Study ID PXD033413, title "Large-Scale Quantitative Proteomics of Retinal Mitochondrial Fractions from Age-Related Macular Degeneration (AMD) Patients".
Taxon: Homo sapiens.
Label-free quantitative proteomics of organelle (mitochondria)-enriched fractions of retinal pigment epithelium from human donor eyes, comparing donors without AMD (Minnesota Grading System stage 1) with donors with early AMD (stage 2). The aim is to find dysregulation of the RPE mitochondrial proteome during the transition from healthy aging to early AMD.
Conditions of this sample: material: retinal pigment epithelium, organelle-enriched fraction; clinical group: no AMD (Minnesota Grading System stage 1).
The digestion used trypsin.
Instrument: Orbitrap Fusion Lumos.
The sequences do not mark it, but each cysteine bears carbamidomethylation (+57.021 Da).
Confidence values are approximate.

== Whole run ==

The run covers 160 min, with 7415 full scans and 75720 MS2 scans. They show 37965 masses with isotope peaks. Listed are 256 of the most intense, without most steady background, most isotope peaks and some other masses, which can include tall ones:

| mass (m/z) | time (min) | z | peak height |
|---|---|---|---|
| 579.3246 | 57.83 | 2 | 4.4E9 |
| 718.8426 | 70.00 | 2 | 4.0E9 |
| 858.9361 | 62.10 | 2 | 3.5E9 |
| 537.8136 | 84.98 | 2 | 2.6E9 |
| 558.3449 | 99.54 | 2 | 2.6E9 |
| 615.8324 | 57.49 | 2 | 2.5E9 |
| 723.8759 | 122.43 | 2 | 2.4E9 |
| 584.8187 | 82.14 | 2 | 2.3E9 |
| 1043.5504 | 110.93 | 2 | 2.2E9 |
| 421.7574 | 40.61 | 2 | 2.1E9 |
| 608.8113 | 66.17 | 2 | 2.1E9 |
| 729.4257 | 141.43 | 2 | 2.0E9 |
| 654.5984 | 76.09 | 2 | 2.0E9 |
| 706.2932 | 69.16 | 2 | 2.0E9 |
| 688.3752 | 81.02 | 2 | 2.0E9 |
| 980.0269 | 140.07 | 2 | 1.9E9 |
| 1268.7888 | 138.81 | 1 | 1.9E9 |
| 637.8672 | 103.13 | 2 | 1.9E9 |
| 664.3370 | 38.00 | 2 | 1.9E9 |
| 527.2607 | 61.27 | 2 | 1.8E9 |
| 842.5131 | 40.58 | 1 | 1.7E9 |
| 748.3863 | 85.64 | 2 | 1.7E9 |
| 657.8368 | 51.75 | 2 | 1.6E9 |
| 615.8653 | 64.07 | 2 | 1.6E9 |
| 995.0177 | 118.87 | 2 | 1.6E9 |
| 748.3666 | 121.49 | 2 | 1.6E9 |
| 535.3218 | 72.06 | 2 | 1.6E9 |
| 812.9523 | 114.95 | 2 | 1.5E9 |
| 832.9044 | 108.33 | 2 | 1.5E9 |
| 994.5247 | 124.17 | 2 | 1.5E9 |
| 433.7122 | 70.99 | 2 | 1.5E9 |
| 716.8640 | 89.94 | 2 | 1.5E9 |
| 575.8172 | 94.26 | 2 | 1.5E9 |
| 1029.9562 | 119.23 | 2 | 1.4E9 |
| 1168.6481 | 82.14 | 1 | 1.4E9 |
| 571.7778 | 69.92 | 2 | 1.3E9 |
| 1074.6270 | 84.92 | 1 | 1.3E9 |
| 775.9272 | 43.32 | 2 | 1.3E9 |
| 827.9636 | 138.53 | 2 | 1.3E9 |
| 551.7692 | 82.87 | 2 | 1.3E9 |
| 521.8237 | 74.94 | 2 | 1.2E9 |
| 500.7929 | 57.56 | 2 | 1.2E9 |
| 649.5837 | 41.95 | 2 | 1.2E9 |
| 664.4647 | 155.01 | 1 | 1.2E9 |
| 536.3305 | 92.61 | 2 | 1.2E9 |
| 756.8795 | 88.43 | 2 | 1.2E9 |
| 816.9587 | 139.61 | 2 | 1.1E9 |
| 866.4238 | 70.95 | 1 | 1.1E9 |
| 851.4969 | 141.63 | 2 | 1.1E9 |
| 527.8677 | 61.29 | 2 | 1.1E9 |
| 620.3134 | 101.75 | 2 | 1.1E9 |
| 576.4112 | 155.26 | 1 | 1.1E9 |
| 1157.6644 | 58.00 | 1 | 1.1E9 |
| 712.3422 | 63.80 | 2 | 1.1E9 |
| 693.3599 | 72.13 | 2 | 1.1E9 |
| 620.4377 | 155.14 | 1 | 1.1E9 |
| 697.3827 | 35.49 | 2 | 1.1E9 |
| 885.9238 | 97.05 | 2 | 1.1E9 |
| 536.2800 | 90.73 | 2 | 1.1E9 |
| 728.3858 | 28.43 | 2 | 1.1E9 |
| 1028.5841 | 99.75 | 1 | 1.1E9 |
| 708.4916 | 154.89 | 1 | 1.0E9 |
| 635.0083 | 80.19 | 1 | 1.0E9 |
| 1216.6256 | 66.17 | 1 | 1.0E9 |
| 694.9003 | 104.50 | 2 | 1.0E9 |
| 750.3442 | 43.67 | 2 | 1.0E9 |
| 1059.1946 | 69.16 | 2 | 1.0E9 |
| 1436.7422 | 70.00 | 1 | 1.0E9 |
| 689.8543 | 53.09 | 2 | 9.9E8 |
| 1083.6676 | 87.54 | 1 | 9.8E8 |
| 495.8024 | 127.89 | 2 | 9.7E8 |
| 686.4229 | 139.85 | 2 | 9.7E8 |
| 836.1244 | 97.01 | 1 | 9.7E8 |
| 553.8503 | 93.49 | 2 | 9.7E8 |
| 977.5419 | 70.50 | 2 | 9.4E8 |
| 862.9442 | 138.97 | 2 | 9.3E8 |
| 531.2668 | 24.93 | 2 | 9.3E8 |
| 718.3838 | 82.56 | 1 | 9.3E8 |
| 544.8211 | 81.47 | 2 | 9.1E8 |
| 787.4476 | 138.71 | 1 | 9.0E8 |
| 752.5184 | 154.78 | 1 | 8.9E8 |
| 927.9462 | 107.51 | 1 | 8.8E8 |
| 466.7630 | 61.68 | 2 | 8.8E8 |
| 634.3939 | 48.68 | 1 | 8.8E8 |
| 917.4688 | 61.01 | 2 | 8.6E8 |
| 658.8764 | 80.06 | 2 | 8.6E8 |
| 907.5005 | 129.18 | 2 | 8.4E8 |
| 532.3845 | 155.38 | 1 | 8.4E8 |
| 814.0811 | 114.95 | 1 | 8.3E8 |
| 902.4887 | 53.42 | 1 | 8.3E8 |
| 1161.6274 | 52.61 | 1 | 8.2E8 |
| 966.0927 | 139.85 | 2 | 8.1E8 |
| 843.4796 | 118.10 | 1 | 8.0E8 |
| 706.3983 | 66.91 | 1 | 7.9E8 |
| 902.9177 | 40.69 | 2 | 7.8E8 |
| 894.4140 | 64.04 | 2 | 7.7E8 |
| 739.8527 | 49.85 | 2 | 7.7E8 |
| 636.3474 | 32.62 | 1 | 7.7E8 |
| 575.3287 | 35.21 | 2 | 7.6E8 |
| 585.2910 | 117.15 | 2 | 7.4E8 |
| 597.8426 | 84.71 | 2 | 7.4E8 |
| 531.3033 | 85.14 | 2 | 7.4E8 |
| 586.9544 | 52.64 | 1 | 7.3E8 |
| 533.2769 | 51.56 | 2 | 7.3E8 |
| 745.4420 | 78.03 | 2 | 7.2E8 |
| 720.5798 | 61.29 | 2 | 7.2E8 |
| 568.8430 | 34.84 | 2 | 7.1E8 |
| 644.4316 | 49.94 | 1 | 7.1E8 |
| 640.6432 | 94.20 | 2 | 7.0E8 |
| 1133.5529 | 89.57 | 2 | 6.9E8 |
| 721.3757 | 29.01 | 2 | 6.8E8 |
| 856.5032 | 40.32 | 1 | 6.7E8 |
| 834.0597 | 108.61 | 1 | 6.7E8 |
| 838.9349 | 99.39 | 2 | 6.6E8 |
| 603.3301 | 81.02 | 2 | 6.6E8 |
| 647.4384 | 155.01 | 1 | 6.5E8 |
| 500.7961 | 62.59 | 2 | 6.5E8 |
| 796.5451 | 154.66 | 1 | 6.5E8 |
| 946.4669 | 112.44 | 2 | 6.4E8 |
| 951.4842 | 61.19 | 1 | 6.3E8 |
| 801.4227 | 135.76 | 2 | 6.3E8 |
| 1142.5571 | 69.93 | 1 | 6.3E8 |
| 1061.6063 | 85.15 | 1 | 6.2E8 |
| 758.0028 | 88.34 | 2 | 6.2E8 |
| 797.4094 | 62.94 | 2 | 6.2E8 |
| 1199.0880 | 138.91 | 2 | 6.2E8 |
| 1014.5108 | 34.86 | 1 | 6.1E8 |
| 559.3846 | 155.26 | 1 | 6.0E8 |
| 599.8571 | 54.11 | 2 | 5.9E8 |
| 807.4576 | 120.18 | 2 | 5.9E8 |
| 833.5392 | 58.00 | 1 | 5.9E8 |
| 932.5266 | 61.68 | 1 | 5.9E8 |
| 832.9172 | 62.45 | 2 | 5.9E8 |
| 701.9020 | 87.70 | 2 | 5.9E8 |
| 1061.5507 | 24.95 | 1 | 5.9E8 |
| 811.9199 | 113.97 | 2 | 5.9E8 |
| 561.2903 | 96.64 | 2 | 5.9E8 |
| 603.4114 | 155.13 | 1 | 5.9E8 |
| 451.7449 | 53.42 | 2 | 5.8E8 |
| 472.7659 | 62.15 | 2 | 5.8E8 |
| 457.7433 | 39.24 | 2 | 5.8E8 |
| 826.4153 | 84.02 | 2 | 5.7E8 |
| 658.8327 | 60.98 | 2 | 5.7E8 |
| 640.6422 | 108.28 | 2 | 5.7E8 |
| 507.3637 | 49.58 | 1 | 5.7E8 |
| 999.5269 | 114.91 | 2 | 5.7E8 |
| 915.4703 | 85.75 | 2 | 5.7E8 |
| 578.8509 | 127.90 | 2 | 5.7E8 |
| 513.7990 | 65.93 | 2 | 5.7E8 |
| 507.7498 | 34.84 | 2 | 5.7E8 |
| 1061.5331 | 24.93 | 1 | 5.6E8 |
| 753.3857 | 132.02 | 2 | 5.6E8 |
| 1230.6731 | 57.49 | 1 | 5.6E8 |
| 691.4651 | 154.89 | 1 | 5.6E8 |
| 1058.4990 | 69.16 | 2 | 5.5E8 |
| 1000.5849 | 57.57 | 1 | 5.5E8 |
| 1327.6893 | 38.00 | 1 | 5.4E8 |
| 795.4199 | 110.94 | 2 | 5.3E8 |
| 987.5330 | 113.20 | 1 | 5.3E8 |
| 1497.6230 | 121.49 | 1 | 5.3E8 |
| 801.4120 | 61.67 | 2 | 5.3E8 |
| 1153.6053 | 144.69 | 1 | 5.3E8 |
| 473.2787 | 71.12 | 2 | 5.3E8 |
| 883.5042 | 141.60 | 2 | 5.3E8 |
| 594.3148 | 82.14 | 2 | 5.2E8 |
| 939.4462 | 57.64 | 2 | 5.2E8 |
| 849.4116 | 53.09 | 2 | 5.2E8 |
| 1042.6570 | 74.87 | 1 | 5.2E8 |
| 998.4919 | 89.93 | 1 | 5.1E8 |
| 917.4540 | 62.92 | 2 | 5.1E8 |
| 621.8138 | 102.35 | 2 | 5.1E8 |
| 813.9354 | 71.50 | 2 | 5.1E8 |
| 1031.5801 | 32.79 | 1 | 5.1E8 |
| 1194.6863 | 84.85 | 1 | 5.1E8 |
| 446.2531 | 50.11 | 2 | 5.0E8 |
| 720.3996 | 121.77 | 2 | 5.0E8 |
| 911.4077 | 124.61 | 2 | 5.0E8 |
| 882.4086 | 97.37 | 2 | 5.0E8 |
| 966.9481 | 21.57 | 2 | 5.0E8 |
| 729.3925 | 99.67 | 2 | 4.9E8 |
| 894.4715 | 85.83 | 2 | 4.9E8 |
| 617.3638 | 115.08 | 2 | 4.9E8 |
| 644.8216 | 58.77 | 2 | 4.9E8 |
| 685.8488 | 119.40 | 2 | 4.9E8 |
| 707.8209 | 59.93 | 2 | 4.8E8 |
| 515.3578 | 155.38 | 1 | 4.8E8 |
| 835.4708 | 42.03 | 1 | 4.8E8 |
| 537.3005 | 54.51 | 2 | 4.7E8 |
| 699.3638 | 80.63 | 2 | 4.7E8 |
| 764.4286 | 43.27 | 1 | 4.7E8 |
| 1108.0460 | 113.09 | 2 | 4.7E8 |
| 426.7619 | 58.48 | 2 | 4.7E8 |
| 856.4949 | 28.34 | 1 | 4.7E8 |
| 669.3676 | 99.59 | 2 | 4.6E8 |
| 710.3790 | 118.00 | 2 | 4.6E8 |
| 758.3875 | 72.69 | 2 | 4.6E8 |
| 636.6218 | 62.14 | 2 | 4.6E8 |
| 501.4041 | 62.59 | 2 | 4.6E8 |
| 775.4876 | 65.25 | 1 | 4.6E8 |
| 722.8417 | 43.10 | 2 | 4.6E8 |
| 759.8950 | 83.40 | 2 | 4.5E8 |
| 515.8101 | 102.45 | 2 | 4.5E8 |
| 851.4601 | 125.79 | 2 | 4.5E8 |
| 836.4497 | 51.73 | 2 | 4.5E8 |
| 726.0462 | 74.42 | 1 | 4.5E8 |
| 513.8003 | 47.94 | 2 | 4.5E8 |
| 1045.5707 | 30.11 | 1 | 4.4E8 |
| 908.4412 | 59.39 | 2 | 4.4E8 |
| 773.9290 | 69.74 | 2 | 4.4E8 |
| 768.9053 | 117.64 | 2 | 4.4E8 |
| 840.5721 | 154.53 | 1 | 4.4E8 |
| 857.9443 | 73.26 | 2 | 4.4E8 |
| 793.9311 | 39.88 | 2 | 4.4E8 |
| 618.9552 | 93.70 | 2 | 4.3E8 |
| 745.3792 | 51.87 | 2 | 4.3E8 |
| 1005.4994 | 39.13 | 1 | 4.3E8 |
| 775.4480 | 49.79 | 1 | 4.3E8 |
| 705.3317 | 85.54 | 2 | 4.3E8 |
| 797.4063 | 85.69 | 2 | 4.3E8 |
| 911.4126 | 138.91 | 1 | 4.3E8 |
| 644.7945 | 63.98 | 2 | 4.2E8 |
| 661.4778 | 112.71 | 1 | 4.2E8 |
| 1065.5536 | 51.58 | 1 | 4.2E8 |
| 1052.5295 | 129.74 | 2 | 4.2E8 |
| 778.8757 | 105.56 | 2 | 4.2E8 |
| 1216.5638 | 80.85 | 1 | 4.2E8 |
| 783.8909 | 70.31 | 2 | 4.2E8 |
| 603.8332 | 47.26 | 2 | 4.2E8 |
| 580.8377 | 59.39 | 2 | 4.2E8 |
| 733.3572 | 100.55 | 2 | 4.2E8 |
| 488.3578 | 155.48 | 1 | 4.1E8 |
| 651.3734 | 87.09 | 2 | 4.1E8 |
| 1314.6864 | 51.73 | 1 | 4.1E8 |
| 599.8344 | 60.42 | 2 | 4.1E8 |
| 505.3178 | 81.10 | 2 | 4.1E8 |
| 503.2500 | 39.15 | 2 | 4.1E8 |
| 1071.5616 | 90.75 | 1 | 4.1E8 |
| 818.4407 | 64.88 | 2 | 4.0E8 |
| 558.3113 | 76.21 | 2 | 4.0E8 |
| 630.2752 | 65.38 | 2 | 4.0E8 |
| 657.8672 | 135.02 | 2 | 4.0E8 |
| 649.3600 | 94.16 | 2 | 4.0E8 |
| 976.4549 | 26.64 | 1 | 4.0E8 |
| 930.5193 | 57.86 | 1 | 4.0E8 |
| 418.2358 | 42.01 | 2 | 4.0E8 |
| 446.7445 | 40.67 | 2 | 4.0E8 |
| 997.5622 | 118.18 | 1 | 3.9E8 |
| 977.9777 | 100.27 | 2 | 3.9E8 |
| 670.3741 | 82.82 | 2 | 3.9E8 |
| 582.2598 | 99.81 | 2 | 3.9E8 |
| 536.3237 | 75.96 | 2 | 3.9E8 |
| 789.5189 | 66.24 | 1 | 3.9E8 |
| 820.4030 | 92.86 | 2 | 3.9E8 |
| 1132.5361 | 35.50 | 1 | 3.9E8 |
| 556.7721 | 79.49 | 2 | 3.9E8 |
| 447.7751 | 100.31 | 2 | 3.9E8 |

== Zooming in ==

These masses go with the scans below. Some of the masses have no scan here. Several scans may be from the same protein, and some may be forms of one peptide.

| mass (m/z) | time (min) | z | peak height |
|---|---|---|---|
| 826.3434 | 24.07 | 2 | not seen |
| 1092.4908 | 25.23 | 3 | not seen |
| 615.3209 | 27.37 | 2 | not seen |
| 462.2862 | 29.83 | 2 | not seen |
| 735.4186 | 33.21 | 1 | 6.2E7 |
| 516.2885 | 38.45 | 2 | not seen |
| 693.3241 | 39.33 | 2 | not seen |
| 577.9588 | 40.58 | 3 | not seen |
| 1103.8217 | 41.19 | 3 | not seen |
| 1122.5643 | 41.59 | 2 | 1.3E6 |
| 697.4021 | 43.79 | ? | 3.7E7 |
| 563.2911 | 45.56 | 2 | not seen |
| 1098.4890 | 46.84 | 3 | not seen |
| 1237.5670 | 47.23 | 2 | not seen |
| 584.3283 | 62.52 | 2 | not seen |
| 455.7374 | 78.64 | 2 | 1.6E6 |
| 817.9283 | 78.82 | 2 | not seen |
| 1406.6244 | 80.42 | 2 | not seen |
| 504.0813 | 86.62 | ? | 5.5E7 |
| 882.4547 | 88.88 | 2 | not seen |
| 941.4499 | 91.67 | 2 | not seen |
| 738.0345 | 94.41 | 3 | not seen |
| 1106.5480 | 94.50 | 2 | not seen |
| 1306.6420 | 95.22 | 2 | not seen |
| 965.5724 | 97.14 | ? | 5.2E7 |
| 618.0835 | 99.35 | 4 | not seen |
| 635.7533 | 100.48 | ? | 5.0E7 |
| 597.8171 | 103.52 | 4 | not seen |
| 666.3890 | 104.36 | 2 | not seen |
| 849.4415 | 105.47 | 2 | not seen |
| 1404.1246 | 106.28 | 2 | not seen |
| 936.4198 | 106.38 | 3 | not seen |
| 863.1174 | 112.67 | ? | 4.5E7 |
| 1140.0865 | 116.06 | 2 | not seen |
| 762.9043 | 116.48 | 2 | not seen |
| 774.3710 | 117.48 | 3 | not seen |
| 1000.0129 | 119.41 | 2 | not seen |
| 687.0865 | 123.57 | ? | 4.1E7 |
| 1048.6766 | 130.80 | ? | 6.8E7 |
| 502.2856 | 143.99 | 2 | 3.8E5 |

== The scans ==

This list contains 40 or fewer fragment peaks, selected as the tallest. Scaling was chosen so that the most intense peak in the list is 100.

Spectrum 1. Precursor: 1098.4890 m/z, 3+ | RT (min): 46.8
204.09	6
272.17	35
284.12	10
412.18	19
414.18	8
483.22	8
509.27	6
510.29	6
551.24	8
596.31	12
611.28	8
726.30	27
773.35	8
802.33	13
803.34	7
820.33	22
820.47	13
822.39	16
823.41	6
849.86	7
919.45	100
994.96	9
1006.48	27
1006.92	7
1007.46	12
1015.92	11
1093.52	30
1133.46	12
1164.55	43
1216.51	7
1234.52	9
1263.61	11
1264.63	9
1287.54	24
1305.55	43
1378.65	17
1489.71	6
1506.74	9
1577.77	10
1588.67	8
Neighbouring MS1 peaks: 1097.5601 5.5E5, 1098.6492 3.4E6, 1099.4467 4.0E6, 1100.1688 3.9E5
Peptide: EFHHGPDPTDTAPGEQAQDVASSPPESSFQK (99%)
Source protein: Endoplasmic reticulum resident protein 44 (ERP44, Q9BS26)
Assigned peaks:
y4: 509.27
y5: 596.31
y7: 822.39
y8: 919.45
y9: 1006.48
y10: 1093.52
y11: 1164.55
y12: 1263.61
y13: 1378.65
y15: 1577.77
y19^2+: 994.96
b3: 414.18
b4: 551.24
b7: 820.33
b10: 1133.46
b11: 1234.52
b12: 1305.55
b15: 1588.67
b19^2+: 1015.92
y14-NH3: 1489.71
b7-H2O: 802.33
b11-H2O: 1216.51
b12-H2O: 1287.54
b16-H2O^2+: 849.86
b19-H2O^2+: 1006.92
int(PGE): 284.12
int(PGEQ): 412.18
int(PGEQA): 483.22
int(PGEQAQ): 611.28

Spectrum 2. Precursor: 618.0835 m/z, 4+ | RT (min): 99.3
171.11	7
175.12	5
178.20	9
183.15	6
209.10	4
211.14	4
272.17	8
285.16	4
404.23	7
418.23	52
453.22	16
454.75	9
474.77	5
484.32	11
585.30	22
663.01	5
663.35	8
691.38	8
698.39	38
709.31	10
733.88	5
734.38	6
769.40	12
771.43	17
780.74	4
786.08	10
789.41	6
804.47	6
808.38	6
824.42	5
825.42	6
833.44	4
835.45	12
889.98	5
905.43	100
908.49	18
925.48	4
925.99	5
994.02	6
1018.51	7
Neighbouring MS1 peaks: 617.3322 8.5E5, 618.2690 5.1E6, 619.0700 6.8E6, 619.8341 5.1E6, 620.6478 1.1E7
Peptide: LGNVVHAIQATEQSIHATDLVPR (99%)
Source protein: Peroxisomal membrane protein 11A (PEX11A, O75192)
Assigned peaks:
y1: 175.12
y2: 272.17
y4: 484.32
y7: 771.43
y8: 908.49
y8^2+: 454.75
y13^2+: 733.88
y14^2+: 769.40
y15^2+: 833.44
y16^2+: 889.98
y17^2+: 925.48
y18^2+: 994.02
y18^3+: 663.01
y22^3+: 786.08
b2: 171.11
b3: 285.16
b7: 691.38
b8: 804.47
y15-H2O^2+: 824.42
y18^3+ 13C: 663.35
y13^2+ 13C: 734.38

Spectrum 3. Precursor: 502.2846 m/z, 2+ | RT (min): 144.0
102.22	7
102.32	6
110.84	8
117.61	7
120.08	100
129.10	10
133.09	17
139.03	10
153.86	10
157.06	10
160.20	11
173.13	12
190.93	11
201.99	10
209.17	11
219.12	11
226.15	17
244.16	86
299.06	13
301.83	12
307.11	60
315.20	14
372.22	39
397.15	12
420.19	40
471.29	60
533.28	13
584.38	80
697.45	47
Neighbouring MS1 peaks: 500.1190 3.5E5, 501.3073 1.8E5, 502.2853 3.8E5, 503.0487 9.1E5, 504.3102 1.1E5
Peptide: [Formyl]-MFLLVGAPK (85%)
Source protein: Integrin alpha-V (ITGAV, P06756)
Assigned peaks:
y2: 244.16
y3: 315.20
y4: 372.22
y5: 471.29
y6: 584.38
y7: 697.45
b2: 307.11
b3: 420.19
b4: 533.28
y1-H2O: 129.10
y2-H2O: 226.15
F immonium: 120.08

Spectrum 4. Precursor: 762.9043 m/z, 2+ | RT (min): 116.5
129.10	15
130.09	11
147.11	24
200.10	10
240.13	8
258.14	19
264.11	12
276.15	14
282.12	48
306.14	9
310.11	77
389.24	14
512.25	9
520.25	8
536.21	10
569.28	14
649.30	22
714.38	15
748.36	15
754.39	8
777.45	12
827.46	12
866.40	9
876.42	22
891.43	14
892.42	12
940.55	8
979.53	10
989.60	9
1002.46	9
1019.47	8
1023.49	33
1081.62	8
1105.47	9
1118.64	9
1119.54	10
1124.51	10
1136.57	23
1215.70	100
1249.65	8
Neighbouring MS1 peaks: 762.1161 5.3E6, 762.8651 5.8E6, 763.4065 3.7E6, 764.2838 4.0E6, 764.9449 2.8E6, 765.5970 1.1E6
Peptide: N[Deamidated]GHPEIVQFLLEK (95%)
Source protein: NAD-capped RNA hydrolase NUDT12 (NUDT12, Q9BQG2)
Assigned peaks:
y1: 147.11
y2: 276.15
y3: 389.24
y6: 777.45
y8: 989.60
y9: 1118.64
y10: 1215.70
b3: 310.11
b5: 536.21
b6: 649.30
b7: 748.36
b8: 876.42
b9: 1023.49
b9^2+: 512.25
b10: 1136.57
b11: 1249.65
y1-H2O: 129.10
y1-NH3: 130.09
y2-H2O: 258.14
b10-NH3: 1119.54
a3: 282.12
precursor-NH3^2+: 754.39
int(PEIVQF): 714.38

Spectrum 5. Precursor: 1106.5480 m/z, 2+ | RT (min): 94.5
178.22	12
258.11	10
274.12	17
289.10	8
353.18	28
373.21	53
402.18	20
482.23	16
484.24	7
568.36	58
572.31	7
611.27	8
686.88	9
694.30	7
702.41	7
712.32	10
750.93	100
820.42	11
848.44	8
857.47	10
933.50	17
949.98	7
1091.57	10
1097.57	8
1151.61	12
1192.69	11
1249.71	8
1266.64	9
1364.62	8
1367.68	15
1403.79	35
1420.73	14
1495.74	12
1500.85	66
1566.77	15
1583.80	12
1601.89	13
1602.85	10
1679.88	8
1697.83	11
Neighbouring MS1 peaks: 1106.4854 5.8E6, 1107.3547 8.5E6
Peptide: LCQLNYTDIKDYLAQPEK (99%)
Source protein: NAD-capped RNA hydrolase NUDT12 (NUDT12, Q9BQG2)
Assigned peaks:
y3: 373.21
y5: 572.31
y7: 848.44
y9: 1091.57
y12: 1420.73
y13: 1583.80
y14: 1697.83
b2: 274.12
b3: 402.18
y4-NH3: 484.24
y13-NH3: 1566.77

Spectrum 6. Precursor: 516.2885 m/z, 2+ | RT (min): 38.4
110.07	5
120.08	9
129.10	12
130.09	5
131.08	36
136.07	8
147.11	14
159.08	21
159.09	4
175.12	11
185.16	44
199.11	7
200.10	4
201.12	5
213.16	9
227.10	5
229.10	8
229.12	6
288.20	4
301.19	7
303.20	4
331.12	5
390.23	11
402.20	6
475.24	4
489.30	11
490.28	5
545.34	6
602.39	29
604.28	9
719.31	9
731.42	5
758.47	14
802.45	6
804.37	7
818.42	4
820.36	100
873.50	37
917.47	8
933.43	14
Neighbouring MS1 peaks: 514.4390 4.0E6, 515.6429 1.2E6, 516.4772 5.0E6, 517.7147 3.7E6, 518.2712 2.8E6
Peptide: SADGVIVSGVK (99%)
Source protein: Sorting nexin-6 (SNX6, Q9UNH7)
Assigned peaks:
y1: 147.11
y3: 303.20
y4: 390.23
y5: 489.30
y6: 602.39
y8: 758.47
y9: 873.50
b2: 159.08
b4: 331.12
y1-H2O: 129.10
y1-NH3: 130.09
a2: 131.08
Probable co-eluting peptide: VITDENWR/2 at m/z 516.76, with y1 175.12, b2 213.16, y3 475.24, y4 604.28, y5 719.31, y6 820.36

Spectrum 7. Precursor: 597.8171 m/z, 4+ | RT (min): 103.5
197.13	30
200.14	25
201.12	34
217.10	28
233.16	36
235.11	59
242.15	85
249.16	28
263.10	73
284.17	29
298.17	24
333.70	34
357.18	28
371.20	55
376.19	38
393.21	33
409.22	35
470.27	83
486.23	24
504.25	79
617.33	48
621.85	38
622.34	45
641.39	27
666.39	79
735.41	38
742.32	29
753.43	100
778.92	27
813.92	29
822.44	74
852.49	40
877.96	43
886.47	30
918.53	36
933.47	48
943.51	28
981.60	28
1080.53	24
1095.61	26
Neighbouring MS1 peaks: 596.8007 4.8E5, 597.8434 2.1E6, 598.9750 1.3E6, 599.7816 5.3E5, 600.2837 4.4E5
Peptide: FDLQIQSSNLFDKVSPVVSHK (99%)
Source protein: Integrin alpha-V (ITGAV, P06756)
Assigned peaks:
y2: 284.17
y3: 371.20
y4: 470.27
y6: 666.39
y6^2+: 333.70
y7: 753.43
y8: 852.49
y10: 1095.61
y11^2+: 621.85
y13^2+: 735.41
y14^2+: 778.92
y15^2+: 822.44
y16^2+: 886.47
b2: 263.10
b3: 376.19
b4: 504.25
b5: 617.33
y15-NH3^2+: 813.92
y16-NH3^2+: 877.96
b4-H2O: 486.23
a2: 235.11
int(PV): 197.13
int(LQ): 242.15
int(DLQ): 357.18
y11^2+ 13C: 622.34

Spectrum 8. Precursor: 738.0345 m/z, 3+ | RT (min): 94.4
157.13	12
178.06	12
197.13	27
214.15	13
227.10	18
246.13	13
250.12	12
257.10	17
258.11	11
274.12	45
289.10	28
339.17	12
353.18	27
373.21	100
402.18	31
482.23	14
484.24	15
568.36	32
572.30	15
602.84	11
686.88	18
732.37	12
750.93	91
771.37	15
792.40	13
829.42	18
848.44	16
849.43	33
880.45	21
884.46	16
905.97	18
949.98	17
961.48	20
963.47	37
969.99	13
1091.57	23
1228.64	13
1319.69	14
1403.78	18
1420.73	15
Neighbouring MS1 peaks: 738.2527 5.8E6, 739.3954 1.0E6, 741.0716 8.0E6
The same neutral mass as scan 5, in a different charge state and at about the same time. Recurring here: that scan's b2, b3, y3, y5, y7, y9 and y12.
Peptide: LCQLNYTDIKDYLAQPEK (99%)
Source protein: NAD-capped RNA hydrolase NUDT12 (NUDT12, Q9BQG2)
Assigned peaks:
y3: 373.21
y5: 572.30
y7: 848.44
y8: 963.47
y9: 1091.57
y10^2+: 602.84
y11: 1319.69
y12: 1420.73
y13^2+: 792.40
y14^2+: 849.43
y15^2+: 905.97
y16^2+: 969.99
b2: 274.12
b3: 402.18
y4-NH3: 484.24
y16-NH3^2+: 961.48
a2: 246.13
precursor-NH3^3+: 732.37
int(PE): 227.10
int(CQ): 289.10

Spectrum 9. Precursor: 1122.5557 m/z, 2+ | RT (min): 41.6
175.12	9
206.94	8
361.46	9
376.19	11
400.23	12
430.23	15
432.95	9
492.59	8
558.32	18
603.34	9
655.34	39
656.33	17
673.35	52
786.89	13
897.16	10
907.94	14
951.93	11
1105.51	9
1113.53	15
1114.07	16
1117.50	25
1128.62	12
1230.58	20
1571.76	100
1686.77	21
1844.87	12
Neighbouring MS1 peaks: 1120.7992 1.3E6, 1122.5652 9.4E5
Peptide: KSVDKDPMLLSGTHVMEGSGR (90%)
Source protein: Plasma membrane calcium-transporting ATPase 2 (ATP2B2, Q01814)
Assigned peaks:
y1: 175.12
y4: 376.19
y11: 1117.50
y12: 1230.58
y15: 1571.76
y16: 1686.77
y17^2+: 907.94
b4: 430.23
b5: 558.32
b6: 673.35
b6-H2O: 655.34
b6-NH3: 656.33
precursor-H2O^2+: 1113.53

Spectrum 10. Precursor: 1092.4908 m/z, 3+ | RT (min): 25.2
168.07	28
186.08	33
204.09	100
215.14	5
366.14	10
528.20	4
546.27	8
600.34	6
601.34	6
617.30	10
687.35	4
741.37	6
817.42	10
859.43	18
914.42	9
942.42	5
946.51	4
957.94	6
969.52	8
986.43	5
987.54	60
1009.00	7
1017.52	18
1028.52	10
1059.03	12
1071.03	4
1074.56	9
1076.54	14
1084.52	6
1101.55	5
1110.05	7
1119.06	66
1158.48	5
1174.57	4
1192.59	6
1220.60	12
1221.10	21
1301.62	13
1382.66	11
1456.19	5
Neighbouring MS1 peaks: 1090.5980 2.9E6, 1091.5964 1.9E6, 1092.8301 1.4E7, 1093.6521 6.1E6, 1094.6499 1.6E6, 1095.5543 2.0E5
Peptide: ISSLQTTEKNDTVAGQGER plus an N-glycan near 1241 Da; its composition is open (90%)
Source protein: Integrin alpha-V (ITGAV, P06756)
Assigned peaks:
y5: 546.27
y6: 617.30
y8: 817.42
y11: 1174.57
y9-H2O: 914.42
b12-NH3: 1301.62
oxonium HexNAc-2H2O: 168.07
oxonium HexNAc-H2O: 186.08
oxonium HexNAc: 204.09
oxonium HexHexNAc: 366.14
oxonium Hex2HexNAc: 528.20
Y0^2+: 1017.52
Y1^2+: 1119.06
Y2^2+: 1220.60
Y4^2+: 1382.66
Y2^2+ 13C: 1221.10

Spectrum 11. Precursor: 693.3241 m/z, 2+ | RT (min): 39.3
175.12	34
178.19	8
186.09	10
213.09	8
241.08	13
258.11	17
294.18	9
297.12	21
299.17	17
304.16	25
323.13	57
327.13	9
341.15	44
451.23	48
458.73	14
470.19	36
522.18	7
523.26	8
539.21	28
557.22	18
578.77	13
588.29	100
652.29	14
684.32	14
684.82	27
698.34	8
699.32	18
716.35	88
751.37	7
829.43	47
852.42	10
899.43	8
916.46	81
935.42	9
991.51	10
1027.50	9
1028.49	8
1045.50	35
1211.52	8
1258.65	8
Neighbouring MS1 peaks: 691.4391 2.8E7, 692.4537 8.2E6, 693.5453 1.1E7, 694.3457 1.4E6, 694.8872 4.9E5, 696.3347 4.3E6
Peptide: [Gln->pyro-Glu]-QTQESIQHFER (99%)
Source protein: Putative monooxygenase p33MONOX (KIAA1191, Q96A73)
Assigned peaks:
y1: 175.12
y2: 304.16
y3: 451.23
y4: 588.29
y5: 716.35
y6: 829.43
y7: 916.46
y7^2+: 458.73
y8: 1045.50
y8^2+: 523.26
b2: 213.09
b3: 341.15
b4: 470.19
b5: 557.22
b8: 935.42
b10: 1211.52
y5-H2O: 698.34
y5-NH3: 699.32
y7-NH3: 899.43
y8-H2O: 1027.50
y8-NH3: 1028.49
y9-NH3^2+: 578.77
b3-H2O: 323.13
b5-H2O: 539.21
b6-H2O: 652.29
precursor-H2O^2+: 684.32
int(QE): 258.11

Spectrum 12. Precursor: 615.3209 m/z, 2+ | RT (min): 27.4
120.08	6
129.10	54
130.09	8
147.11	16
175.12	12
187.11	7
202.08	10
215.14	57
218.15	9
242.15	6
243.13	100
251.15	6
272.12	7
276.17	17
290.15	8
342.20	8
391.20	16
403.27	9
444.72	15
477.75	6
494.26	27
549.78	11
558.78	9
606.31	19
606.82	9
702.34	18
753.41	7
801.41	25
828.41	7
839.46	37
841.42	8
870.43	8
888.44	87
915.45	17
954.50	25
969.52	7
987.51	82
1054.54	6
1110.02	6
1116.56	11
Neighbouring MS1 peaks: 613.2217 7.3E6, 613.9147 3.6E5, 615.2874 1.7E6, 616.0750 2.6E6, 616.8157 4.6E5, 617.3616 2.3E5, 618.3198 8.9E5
Peptide: LEVSVD[Dehydrated]SDQKK (40%) / LEVSVDSD[Dehydrated]QKK (40%) / LEVSVDS[Dehydrated]DQKK (10%)
The site of the modification is ambiguous.
Source protein: Integrin alpha-V (ITGAV, P06756)
Assigned peaks (top candidate):
y1: 147.11
y3: 403.27
y6: 702.34
y7: 801.41
y8: 888.44
y8^2+: 444.72
y9: 987.51
y9^2+: 494.26
y10: 1116.56
y10^2+: 558.78
b2: 243.13
b3: 342.20
y1-H2O: 129.10
y1-NH3: 130.09
y8-H2O: 870.43
y10-H2O^2+: 549.78
a2: 215.14
int(VS): 187.11

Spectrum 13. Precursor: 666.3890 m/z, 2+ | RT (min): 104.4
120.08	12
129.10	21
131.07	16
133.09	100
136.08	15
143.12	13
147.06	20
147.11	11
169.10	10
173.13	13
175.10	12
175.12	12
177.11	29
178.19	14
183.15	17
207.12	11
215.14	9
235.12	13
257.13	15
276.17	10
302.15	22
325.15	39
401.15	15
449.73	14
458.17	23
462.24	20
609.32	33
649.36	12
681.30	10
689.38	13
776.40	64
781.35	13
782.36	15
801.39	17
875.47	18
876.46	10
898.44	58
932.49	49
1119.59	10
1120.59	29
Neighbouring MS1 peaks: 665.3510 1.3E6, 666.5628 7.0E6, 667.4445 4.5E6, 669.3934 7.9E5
Peptide: no confident match

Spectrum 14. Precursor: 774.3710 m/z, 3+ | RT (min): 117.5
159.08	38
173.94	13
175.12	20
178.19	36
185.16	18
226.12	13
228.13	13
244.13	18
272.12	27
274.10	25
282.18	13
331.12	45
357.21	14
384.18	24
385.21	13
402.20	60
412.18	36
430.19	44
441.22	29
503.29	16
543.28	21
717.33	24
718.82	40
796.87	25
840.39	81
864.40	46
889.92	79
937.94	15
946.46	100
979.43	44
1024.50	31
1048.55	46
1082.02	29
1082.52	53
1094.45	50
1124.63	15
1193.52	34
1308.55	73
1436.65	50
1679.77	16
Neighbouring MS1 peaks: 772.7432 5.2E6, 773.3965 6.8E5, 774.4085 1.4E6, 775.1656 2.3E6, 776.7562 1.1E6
Against scan 6, this peptide measures about 1289.53 Da heavier. Recurring here: that scan's b2 and b4. Moved by the same mass: that scan's y1 to 1436.65 (y11 here), y4 to 1679.77 (y14 here).
Peptide: SADGVIVSGVKDVDDFFEHER (99%)
Source protein: Sorting nexin-6 (SNX6, Q9UNH7)
Assigned peaks:
y1: 175.12
y3: 441.22
y5: 717.33
y6: 864.40
y7: 979.43
y8: 1094.45
y9: 1193.52
y10: 1308.55
y11: 1436.65
y11^2+: 718.82
y13^2+: 796.87
y14: 1679.77
y14^2+: 840.39
y15^2+: 889.92
y16^2+: 946.46
y18^2+: 1024.50
y19^2+: 1082.02
b2: 159.08
b3: 274.10
b4: 331.12
b5: 430.19
b6: 543.28
y16-NH3^2+: 937.94
b5-H2O: 412.18
a5: 402.20
int(KD): 244.13
int(DGV): 272.12
int(IVSG): 357.21
int(DGVI): 385.21
y19^2+ 13C: 1082.52

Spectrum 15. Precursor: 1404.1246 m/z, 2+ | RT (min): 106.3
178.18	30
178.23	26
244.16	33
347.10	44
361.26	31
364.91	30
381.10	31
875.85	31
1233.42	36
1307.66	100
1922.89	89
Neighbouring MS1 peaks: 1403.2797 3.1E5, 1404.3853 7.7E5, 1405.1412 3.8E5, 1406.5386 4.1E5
Peptide: [Gln->pyro-Glu]-QDLGEEETEETQQPPLGGEEPTWPK (60%)
Source protein: Mitochondrial inner membrane m-AAA protease component paraplegin (SPG7, Q9UQ90), if the peptide is right
Assigned peaks:
y2: 244.16
y12: 1307.66
y17: 1922.89

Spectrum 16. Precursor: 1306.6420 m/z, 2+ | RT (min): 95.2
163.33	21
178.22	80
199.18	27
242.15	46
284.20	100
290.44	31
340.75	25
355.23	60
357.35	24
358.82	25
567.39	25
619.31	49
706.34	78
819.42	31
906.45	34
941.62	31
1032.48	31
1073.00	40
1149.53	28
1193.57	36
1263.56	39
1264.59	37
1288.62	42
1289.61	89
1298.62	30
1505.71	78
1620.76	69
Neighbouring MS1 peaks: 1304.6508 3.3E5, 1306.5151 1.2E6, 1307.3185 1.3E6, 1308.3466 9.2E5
Peptide: LIGLAVDYFDGGKDQNSLSSEQQK (90%)
Source protein: Lysophospholipid acyltransferase 5 (LPCAT3, Q6P1A2)
Assigned peaks:
y5: 619.31
y6: 706.34
y7: 819.42
y8: 906.45
y11: 1263.56
y14: 1505.71
y15: 1620.76
y19^2+: 1073.00
y22^2+: 1193.57
b3: 284.20
b6: 567.39
b20-NH3^2+: 1032.48
a2: 199.18
int(GLA): 242.15
int(IGLA): 355.23

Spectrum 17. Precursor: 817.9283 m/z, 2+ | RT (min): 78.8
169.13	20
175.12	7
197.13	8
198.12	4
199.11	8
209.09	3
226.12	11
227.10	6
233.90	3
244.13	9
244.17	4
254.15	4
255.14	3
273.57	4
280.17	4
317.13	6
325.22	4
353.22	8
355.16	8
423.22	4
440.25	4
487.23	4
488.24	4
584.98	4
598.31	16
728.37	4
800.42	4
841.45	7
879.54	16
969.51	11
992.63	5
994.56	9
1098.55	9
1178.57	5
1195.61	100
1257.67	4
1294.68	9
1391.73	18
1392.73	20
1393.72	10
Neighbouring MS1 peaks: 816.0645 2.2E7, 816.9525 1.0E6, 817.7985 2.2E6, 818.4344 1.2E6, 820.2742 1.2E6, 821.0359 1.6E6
Peptide: DKPVPEQILNYYR (99%)
Source protein: Dedicator of cytokinesis protein 5 (DOCK5, Q9H7D0)
Assigned peaks:
y1: 175.12
y5: 728.37
y6: 841.45
y7: 969.51
y8: 1098.55
y9: 1195.61
y9^2+: 598.31
y10: 1294.68
y11: 1391.73
b2: 244.13
b4: 440.25
b2-H2O: 226.12
b2-NH3: 227.10
b4-NH3: 423.22
int(PV-CO): 169.13
int(PV): 197.13
int(KPV): 325.22
int(PEQ): 355.16
y11 13C: 1392.73

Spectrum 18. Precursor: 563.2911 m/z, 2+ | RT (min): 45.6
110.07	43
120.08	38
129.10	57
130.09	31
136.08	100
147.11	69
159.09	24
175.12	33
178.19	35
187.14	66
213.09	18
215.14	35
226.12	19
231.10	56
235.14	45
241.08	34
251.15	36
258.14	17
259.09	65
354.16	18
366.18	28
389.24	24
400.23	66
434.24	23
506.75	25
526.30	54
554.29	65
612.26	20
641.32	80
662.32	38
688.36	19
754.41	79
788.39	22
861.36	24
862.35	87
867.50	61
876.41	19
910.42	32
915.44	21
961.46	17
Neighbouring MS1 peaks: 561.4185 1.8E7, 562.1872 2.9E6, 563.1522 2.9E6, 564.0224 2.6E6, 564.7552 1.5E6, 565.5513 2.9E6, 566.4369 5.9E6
Peptide: EELLDHLEK (99%)
Source protein: Tropomodulin-1 (TMOD1, P28289)
Assigned peaks:
y1: 147.11
y3: 389.24
y4: 526.30
y5: 641.32
y6: 754.41
y7: 867.50
y7^2+: 434.24
b2: 259.09
y1-H2O: 129.10
y1-NH3: 130.09
y2-H2O: 258.14
b2-H2O: 241.08
b3-H2O: 354.16
b8-H2O: 961.46
a2: 231.10
precursor-H2O^2+: 554.29
int(HL): 251.15
int(LDH): 366.18
H immonium: 110.07

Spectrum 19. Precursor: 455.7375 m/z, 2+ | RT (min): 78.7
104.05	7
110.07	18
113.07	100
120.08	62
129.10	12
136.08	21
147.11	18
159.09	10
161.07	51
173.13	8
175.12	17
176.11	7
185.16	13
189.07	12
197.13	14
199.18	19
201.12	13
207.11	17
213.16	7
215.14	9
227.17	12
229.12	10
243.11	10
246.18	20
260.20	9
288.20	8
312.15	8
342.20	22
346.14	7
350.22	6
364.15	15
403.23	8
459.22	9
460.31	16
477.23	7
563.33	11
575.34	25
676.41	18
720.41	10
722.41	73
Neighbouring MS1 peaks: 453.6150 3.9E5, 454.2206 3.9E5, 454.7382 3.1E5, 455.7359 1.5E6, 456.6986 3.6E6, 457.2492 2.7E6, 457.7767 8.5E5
Peptide: GMFDTLVK (99%)
Source protein: Solute carrier family 25 member 32 (SLC25A32, Q9H2D1)
Assigned peaks:
y1: 147.11
y2: 246.18
y4: 460.31
y5: 575.34
y6: 722.41
b2: 189.07
y1-H2O: 129.10
a2: 161.07
int(FDT-H2O): 346.14
int(FDT): 364.15
int(FDTL): 477.23
M immonium: 104.05
F immonium: 120.08

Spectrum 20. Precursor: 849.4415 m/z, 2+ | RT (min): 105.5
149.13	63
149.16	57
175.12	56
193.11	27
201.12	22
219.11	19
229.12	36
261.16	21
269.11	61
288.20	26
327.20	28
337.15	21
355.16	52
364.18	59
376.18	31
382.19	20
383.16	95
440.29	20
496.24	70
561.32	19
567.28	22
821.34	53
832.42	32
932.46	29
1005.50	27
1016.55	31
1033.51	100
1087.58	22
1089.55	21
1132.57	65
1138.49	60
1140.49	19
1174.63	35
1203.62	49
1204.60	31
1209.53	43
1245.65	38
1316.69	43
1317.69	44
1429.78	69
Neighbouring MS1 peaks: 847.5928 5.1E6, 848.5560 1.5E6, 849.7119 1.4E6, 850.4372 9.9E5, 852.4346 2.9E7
Peptide: HMLAASAGEVVACLIR (99%)
Source protein: Mitochondrial S-adenosylmethionine carrier protein (SLC25A26, Q70HW3)
Assigned peaks:
y1: 175.12
y2: 288.20
y4: 561.32
y9: 1016.55
y10: 1087.58
y11: 1174.63
y12: 1245.65
y13: 1316.69
y14: 1429.78
b2: 269.11
b3: 382.19
b3-H2O: 364.18
y13 13C: 1317.69

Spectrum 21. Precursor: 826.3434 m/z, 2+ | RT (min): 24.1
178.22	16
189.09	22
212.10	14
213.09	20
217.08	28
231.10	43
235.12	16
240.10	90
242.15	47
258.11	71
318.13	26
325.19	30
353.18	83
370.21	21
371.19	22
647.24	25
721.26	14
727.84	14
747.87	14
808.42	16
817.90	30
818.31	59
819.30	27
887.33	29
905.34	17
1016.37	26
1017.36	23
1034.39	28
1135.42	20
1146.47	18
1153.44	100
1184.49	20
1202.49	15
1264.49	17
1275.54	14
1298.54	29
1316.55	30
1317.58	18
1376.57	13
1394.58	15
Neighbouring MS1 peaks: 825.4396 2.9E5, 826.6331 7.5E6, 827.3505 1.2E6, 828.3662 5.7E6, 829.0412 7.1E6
Peptide: EQLQPHEN[Ammonia-loss]GEGNSET (35%)
Source protein: Integrin alpha-V (ITGAV, P06756), if the peptide is right
Assigned peaks:
y11: 1153.44
y13: 1394.58
b2: 258.11
b3: 371.19
b11: 1202.49
b12: 1316.55
y2-H2O: 231.10
y3-H2O: 318.13
y11-H2O: 1135.42
y13-H2O: 1376.57
b2-H2O: 240.10
b3-H2O: 353.18
b11-H2O: 1184.49
b12-H2O: 1298.54
int(SE-CO): 189.09
int(SE): 217.08
int(PH): 235.12
int(QL): 242.15
int(QLQ): 370.21
int(PHEN[Ammonia-loss]GE): 647.24

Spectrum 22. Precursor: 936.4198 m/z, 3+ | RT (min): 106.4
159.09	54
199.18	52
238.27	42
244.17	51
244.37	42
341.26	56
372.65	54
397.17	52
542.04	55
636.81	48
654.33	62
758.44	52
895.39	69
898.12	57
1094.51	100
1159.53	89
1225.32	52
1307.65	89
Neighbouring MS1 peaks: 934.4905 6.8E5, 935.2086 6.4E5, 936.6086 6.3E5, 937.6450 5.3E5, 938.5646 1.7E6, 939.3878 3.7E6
Peptide: [Gln->pyro-Glu]-QDLGEEETEETQQPPLGGEEPTWPK (60%)
Source protein: Mitochondrial inner membrane m-AAA protease component paraplegin (SPG7, Q9UQ90), if the peptide is right
Assigned peaks:
y2: 244.17
y12: 1307.65
y12^2+: 654.33
b4: 397.17
W immonium: 159.09

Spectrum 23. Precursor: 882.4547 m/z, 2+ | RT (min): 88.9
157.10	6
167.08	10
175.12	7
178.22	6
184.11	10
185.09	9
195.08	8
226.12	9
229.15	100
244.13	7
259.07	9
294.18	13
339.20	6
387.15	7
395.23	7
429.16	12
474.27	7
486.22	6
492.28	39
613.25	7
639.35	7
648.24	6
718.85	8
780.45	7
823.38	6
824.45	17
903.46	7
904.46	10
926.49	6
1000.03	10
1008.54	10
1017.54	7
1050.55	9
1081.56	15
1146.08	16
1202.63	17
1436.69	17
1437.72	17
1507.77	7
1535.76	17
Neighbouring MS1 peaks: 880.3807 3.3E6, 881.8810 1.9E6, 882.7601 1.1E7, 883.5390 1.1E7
Peptide: SPSDVKPLPSPDTDVPL (90%)
Source protein: Glycophorin-A (GYPA, P02724)
Assigned peaks:
y2: 229.15
b2: 185.09
b4: 387.15
b5: 486.22
b8: 824.45
b10: 1008.54
b14: 1436.69
b14^2+: 718.85
b15: 1535.76
b2-H2O: 167.08
b9-NH3: 904.46
b12-H2O: 1202.63
a2: 157.10
a3: 244.13
a15: 1507.77
int(PLPS): 395.23
int(PDTD): 429.16
int(PLPSP): 492.28
int(PSPDTD): 613.25

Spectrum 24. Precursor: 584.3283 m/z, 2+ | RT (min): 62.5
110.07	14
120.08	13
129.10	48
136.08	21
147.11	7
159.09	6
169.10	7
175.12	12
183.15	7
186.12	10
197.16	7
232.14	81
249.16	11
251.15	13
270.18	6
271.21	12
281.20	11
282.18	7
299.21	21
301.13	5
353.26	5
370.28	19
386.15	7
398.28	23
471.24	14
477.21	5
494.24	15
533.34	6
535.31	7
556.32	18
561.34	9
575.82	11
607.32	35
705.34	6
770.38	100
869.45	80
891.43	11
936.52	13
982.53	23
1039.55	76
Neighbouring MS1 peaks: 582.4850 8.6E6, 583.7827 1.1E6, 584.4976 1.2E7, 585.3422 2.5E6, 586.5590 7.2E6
Peptide: KGIVYIFN[Deamidated]GR (99%)
Source protein: Integrin alpha-V (ITGAV, P06756)
Assigned peaks:
y1: 175.12
y2: 232.14
y4: 494.24
y5: 607.32
y6: 770.38
y7: 869.45
y8: 982.53
y9: 1039.55
b2: 186.12
b3: 299.21
b4: 398.28
b5: 561.34
b8: 936.52
y4-NH3: 477.21
b2-NH3: 169.10
b3-H2O: 281.20
b3-NH3: 282.18
a3: 271.21
a4: 370.28
a5: 533.34
precursor-NH3^2+: 575.82
int(GIV): 270.18
F immonium: 120.08
Y immonium: 136.08

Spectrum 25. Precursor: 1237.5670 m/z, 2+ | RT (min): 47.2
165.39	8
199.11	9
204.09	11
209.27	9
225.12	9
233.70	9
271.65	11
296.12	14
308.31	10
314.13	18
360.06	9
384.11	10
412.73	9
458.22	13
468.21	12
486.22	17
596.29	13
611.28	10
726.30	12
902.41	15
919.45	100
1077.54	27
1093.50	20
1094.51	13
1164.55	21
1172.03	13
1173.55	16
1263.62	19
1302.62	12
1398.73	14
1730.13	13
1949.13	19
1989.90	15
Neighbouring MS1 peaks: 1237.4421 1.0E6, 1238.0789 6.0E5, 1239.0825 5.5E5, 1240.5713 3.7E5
Compared with scan 1, the neutral mass is about 819.33 Da lighter. Recurring here: that scan's y5, y8, y10, y11 and y12. Shifted by that mass: that scan's b10 to 314.13 (b3 here), b12 to 486.22 (b5 here).
Peptide: PTDTAPGEQAQDVASSPPESSFQK (90%)
Source protein: Endoplasmic reticulum resident protein 44 (ERP44, Q9BS26)
Assigned peaks:
y5: 596.29
y8: 919.45
y10: 1093.50
y11: 1164.55
y12: 1263.62
b2: 199.11
b3: 314.13
b5: 486.22
y8-NH3: 902.41
b3-H2O: 296.12
b5-H2O: 468.21
a5: 458.22
int(PGEQAQ): 611.28

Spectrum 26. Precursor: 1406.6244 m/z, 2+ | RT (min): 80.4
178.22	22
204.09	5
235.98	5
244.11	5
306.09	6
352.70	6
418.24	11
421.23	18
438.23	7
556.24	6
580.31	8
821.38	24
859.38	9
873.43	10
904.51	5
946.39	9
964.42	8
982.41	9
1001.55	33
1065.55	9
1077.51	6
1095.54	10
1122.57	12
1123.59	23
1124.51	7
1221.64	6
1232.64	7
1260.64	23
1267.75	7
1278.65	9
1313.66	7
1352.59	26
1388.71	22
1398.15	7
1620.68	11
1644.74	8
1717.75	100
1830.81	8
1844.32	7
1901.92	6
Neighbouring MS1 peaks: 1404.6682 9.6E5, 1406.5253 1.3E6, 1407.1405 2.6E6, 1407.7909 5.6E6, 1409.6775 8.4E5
Peptide: GWFTSGSSTALPGPNPSTMDSGSGDKDR (90%)
Source protein: Putative monooxygenase p33MONOX (KIAA1191, Q96A73)
Assigned peaks:
y3: 418.24
y8: 821.38
y13: 1352.59
y16: 1620.68
y17: 1717.75
y17^2+: 859.38
y18: 1830.81
b2: 244.11
b10: 982.41
b17: 1644.74
b10-H2O: 964.42
b11-H2O: 1077.51

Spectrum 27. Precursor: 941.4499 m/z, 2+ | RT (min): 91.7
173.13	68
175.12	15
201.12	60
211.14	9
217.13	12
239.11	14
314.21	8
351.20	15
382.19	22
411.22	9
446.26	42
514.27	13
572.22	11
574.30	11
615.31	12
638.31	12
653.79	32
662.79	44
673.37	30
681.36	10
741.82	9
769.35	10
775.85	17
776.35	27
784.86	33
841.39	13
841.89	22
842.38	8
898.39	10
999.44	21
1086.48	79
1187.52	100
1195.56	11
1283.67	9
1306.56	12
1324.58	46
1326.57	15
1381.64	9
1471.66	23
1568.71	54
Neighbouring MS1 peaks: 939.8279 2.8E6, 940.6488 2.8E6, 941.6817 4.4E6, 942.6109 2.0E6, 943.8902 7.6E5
Peptide: TVLPFHTSTEMFQGMR (99%)
Source protein: Short-chain dehydrogenase/reductase 3 (DHRS3, O75911)
Assigned peaks:
y1: 175.12
y5: 638.31
y6: 769.35
y7: 898.39
y8: 999.44
y9: 1086.48
y10: 1187.52
y11: 1324.58
y11^2+: 662.79
y12: 1471.66
y13: 1568.71
y13^2+: 784.86
y14^2+: 841.39
b2: 201.12
b3: 314.21
y11-H2O: 1306.56
y11-H2O^2+: 653.79
y13-H2O^2+: 775.85
y13-NH3^2+: 776.35
a2: 173.13
int(LP): 211.14
int(HT): 239.11
int(PFH): 382.19
y14^2+ 13C: 841.89

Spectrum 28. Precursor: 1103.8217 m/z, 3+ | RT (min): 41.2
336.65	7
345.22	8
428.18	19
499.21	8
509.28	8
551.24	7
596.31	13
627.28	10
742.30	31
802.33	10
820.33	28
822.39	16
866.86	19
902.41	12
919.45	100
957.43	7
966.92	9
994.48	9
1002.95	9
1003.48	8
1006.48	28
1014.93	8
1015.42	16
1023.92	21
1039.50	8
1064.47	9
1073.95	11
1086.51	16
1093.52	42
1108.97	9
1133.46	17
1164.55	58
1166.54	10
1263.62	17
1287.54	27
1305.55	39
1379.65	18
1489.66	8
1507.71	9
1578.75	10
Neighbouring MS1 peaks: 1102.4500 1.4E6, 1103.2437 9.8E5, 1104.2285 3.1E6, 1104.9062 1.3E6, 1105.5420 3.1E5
Peptide: EFHHGPDPTDTAP[Oxidation]GEQAQDVASSPPESSFQK (35%)
Source protein: Endoplasmic reticulum resident protein 44 (ERP44, Q9BS26), if the peptide is right
Assigned peaks:
y4: 509.28
y5: 596.31
y7: 822.39
y8: 919.45
y9: 1006.48
y10: 1093.52
y11: 1164.55
y12: 1263.62
y19^2+: 1002.95
b4: 551.24
b7: 820.33
b10: 1133.46
b12: 1305.55
b16^2+: 866.86
b19^2+: 1023.92
b21^2+: 1108.97
y8-NH3: 902.41
y14-NH3: 1489.66
b7-H2O: 802.33
b12-H2O: 1287.54
b19-NH3^2+: 1015.42
int(P[Oxidation]GEQ): 428.18
int(P[Oxidation]GEQA): 499.21
int(P[Oxidation]GEQAQ): 627.28

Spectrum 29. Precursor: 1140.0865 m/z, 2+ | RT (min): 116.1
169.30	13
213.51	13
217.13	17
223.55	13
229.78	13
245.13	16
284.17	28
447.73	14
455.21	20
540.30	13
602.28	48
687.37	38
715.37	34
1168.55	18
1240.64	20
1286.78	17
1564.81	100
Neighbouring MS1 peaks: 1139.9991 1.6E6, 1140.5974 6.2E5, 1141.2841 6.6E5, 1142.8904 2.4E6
Peptide: FPLEDIPLDEKEAAQWLHK (60%)
Source protein: 1-acyl-sn-glycerol-3-phosphate acyltransferase gamma (AGPAT3, Q9NRZ7), if the peptide is right
Assigned peaks:
y2: 284.17
y13: 1564.81
b2: 245.13
b5: 602.28
b6: 715.37
a2: 217.13
a6: 687.37
int(PLED): 455.21

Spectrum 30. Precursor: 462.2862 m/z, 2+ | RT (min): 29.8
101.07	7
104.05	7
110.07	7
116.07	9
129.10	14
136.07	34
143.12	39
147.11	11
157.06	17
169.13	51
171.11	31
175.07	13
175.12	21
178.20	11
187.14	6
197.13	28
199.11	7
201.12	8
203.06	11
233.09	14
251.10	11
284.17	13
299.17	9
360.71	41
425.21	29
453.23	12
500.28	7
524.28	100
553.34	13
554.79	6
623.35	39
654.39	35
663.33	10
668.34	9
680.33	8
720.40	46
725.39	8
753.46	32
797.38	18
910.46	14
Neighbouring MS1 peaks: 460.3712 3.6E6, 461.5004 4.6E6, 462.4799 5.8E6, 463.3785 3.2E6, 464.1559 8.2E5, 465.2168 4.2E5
Peptide: AVVTGLVHK (99%)
Source protein: Malonate--CoA ligase ACSF3, mitochondrial (ACSF3, Q4G176)
Assigned peaks:
y1: 147.11
y2: 284.17
y5: 553.34
y6: 654.39
y7: 753.46
b2: 171.11
y1-H2O: 129.10
a2: 143.12
H immonium: 110.07
Probable co-eluting peptide: SDPVVSYR/2 at m/z 461.73, with y1 175.12, b2 203.06, y3 425.21, y4 524.28, y5 623.35, y6 720.40

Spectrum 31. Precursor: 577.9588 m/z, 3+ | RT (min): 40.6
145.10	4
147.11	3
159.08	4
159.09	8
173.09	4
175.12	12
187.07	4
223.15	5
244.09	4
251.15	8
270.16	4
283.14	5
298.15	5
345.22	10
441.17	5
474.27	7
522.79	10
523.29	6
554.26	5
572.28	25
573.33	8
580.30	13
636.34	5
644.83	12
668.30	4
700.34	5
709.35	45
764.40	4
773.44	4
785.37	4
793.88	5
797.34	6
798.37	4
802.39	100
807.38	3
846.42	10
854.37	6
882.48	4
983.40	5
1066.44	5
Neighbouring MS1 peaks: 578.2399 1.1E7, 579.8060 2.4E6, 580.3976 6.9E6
Peptide: KWEEDRDTVVEGLR (99%)
Source protein: 1-acyl-sn-glycerol-3-phosphate acyltransferase gamma (AGPAT3, Q9NRZ7)
Assigned peaks:
y1: 175.12
y3: 345.22
y4: 474.27
y5: 573.33
y9^2+: 522.79
y10^2+: 580.30
y11^2+: 644.83
y12^2+: 709.35
y13^2+: 802.39
y12-H2O^2+: 700.34
y13-NH3^2+: 793.88
b2-NH3: 298.15
precursor-NH3^3+: 572.28
int(EG-CO): 159.08
int(EG): 187.07
W immonium: 159.09

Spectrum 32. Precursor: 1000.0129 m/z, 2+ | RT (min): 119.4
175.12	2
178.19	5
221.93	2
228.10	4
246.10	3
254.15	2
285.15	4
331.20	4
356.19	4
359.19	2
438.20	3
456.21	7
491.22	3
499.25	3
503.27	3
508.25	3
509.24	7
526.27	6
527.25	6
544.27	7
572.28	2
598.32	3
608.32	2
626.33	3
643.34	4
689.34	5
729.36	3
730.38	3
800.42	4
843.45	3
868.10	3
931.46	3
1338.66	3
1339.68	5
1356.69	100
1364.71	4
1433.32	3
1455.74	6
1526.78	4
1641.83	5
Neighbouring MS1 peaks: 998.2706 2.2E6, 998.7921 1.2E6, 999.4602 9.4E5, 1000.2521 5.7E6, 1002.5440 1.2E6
Peptide: STGLNAVPSQILEGQ[Deamidated]WAAR (95%)
Source protein: Integrin alpha-V (ITGAV, P06756)
Assigned peaks:
y1: 175.12
y4: 503.27
y6: 689.34
y8: 931.46
y12: 1356.69
y13: 1455.74
y14: 1526.78
b3: 246.10
b4: 359.19
b6: 544.27
b7: 643.34
y12-H2O: 1338.66
y12-NH3: 1339.68
b3-H2O: 228.10
b5-NH3: 456.21
b6-H2O: 526.27
b6-NH3: 527.25
a4: 331.20
int(GLN): 285.15
int(GLNA): 356.19

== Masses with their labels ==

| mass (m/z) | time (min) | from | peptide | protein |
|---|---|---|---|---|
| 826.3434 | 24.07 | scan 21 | EQLQPHEN[Ammonia-loss]GEGNSET (only a guess) | ITGAV, if the peptide is right |
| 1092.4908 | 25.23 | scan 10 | ISSLQTTEKNDTVAGQGER plus an N-glycan near 1241 Da; its composition is open | ITGAV |
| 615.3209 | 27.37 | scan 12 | LEVSVD[Dehydrated]SDQKK (site uncertain) | ITGAV |
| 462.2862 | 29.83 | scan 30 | AVVTGLVHK | ACSF3 |
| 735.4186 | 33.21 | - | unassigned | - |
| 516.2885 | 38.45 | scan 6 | SADGVIVSGVK | SNX6 |
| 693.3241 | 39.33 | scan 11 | [Gln->pyro-Glu]-QTQESIQHFER | KIAA1191 |
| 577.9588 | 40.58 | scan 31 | KWEEDRDTVVEGLR | AGPAT3 |
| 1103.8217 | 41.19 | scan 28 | EFHHGPDPTDTAP[Oxidation]GEQAQDVASSPPESSFQK (only a guess) | ERP44, if the peptide is right |
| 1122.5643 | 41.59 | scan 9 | KSVDKDPMLLSGTHVMEGSGR | ATP2B2 |
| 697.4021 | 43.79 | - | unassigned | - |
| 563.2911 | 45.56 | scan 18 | EELLDHLEK | TMOD1 |
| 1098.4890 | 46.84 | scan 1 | EFHHGPDPTDTAPGEQAQDVASSPPESSFQK | ERP44 |
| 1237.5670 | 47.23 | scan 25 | PTDTAPGEQAQDVASSPPESSFQK | ERP44 |
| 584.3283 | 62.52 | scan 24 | KGIVYIFN[Deamidated]GR | ITGAV |
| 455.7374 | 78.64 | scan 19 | GMFDTLVK | SLC25A32 |
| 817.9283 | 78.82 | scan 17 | DKPVPEQILNYYR | DOCK5 |
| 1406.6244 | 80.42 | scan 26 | GWFTSGSSTALPGPNPSTMDSGSGDKDR | KIAA1191 |
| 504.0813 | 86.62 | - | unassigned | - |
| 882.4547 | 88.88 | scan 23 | SPSDVKPLPSPDTDVPL | GYPA |
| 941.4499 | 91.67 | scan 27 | TVLPFHTSTEMFQGMR | DHRS3 |
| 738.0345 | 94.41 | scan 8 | LCQLNYTDIKDYLAQPEK | NUDT12 |
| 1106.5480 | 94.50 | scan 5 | LCQLNYTDIKDYLAQPEK | NUDT12 |
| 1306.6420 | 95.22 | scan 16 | LIGLAVDYFDGGKDQNSLSSEQQK | LPCAT3 |
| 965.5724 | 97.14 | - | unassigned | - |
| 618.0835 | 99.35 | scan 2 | LGNVVHAIQATEQSIHATDLVPR | PEX11A |
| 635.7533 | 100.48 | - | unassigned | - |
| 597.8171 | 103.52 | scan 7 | FDLQIQSSNLFDKVSPVVSHK | ITGAV |
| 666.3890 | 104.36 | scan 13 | unassigned | - |
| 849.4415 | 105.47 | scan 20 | HMLAASAGEVVACLIR | SLC25A26 |
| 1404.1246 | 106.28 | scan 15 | [Gln->pyro-Glu]-QDLGEEETEETQQPPLGGEEPTWPK (uncertain) | SPG7, if the peptide is right |
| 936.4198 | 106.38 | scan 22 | [Gln->pyro-Glu]-QDLGEEETEETQQPPLGGEEPTWPK (uncertain) | SPG7, if the peptide is right |
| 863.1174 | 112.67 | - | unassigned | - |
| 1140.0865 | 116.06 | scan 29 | FPLEDIPLDEKEAAQWLHK (uncertain) | AGPAT3, if the peptide is right |
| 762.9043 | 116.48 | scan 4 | N[Deamidated]GHPEIVQFLLEK | NUDT12 |
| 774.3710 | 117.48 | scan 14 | SADGVIVSGVKDVDDFFEHER | SNX6 |
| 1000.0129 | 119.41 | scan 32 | STGLNAVPSQILEGQ[Deamidated]WAAR | ITGAV |
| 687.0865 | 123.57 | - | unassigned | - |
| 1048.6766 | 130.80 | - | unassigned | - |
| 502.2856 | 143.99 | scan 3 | [Formyl]-MFLLVGAPK | ITGAV |

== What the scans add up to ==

- Scans 1 and 25: 2 peptides of Endoplasmic reticulum resident protein 44 (ERP44, Q9BS26). These scans cover residues 359-389 of its 406 residues. Scan 28 may belong here too.
- Scans 3, 7, 10, 12, 24 and 32: 6 peptides of Integrin alpha-V (ITGAV, P06756). These scans cover residues 64-72, 400-428, 636-646, 743-763 and 865-883 of its 1048 residues. Scan 21 may belong here too.
- Scans 4, 5 and 8: 2 peptides of NAD-capped RNA hydrolase NUDT12 (NUDT12, Q9BQG2). These scans cover residues 56-68 and 176-193 of its 462 residues.
- Scans 6 and 14: 2 peptides of Sorting nexin-6 (SNX6, Q9UNH7). These scans cover residues 194-214 of its 406 residues.
- Scans 11 and 26: 2 peptides of Putative monooxygenase p33MONOX (KIAA1191, Q96A73). These scans cover residues 113-123 and 190-217 of its 305 residues.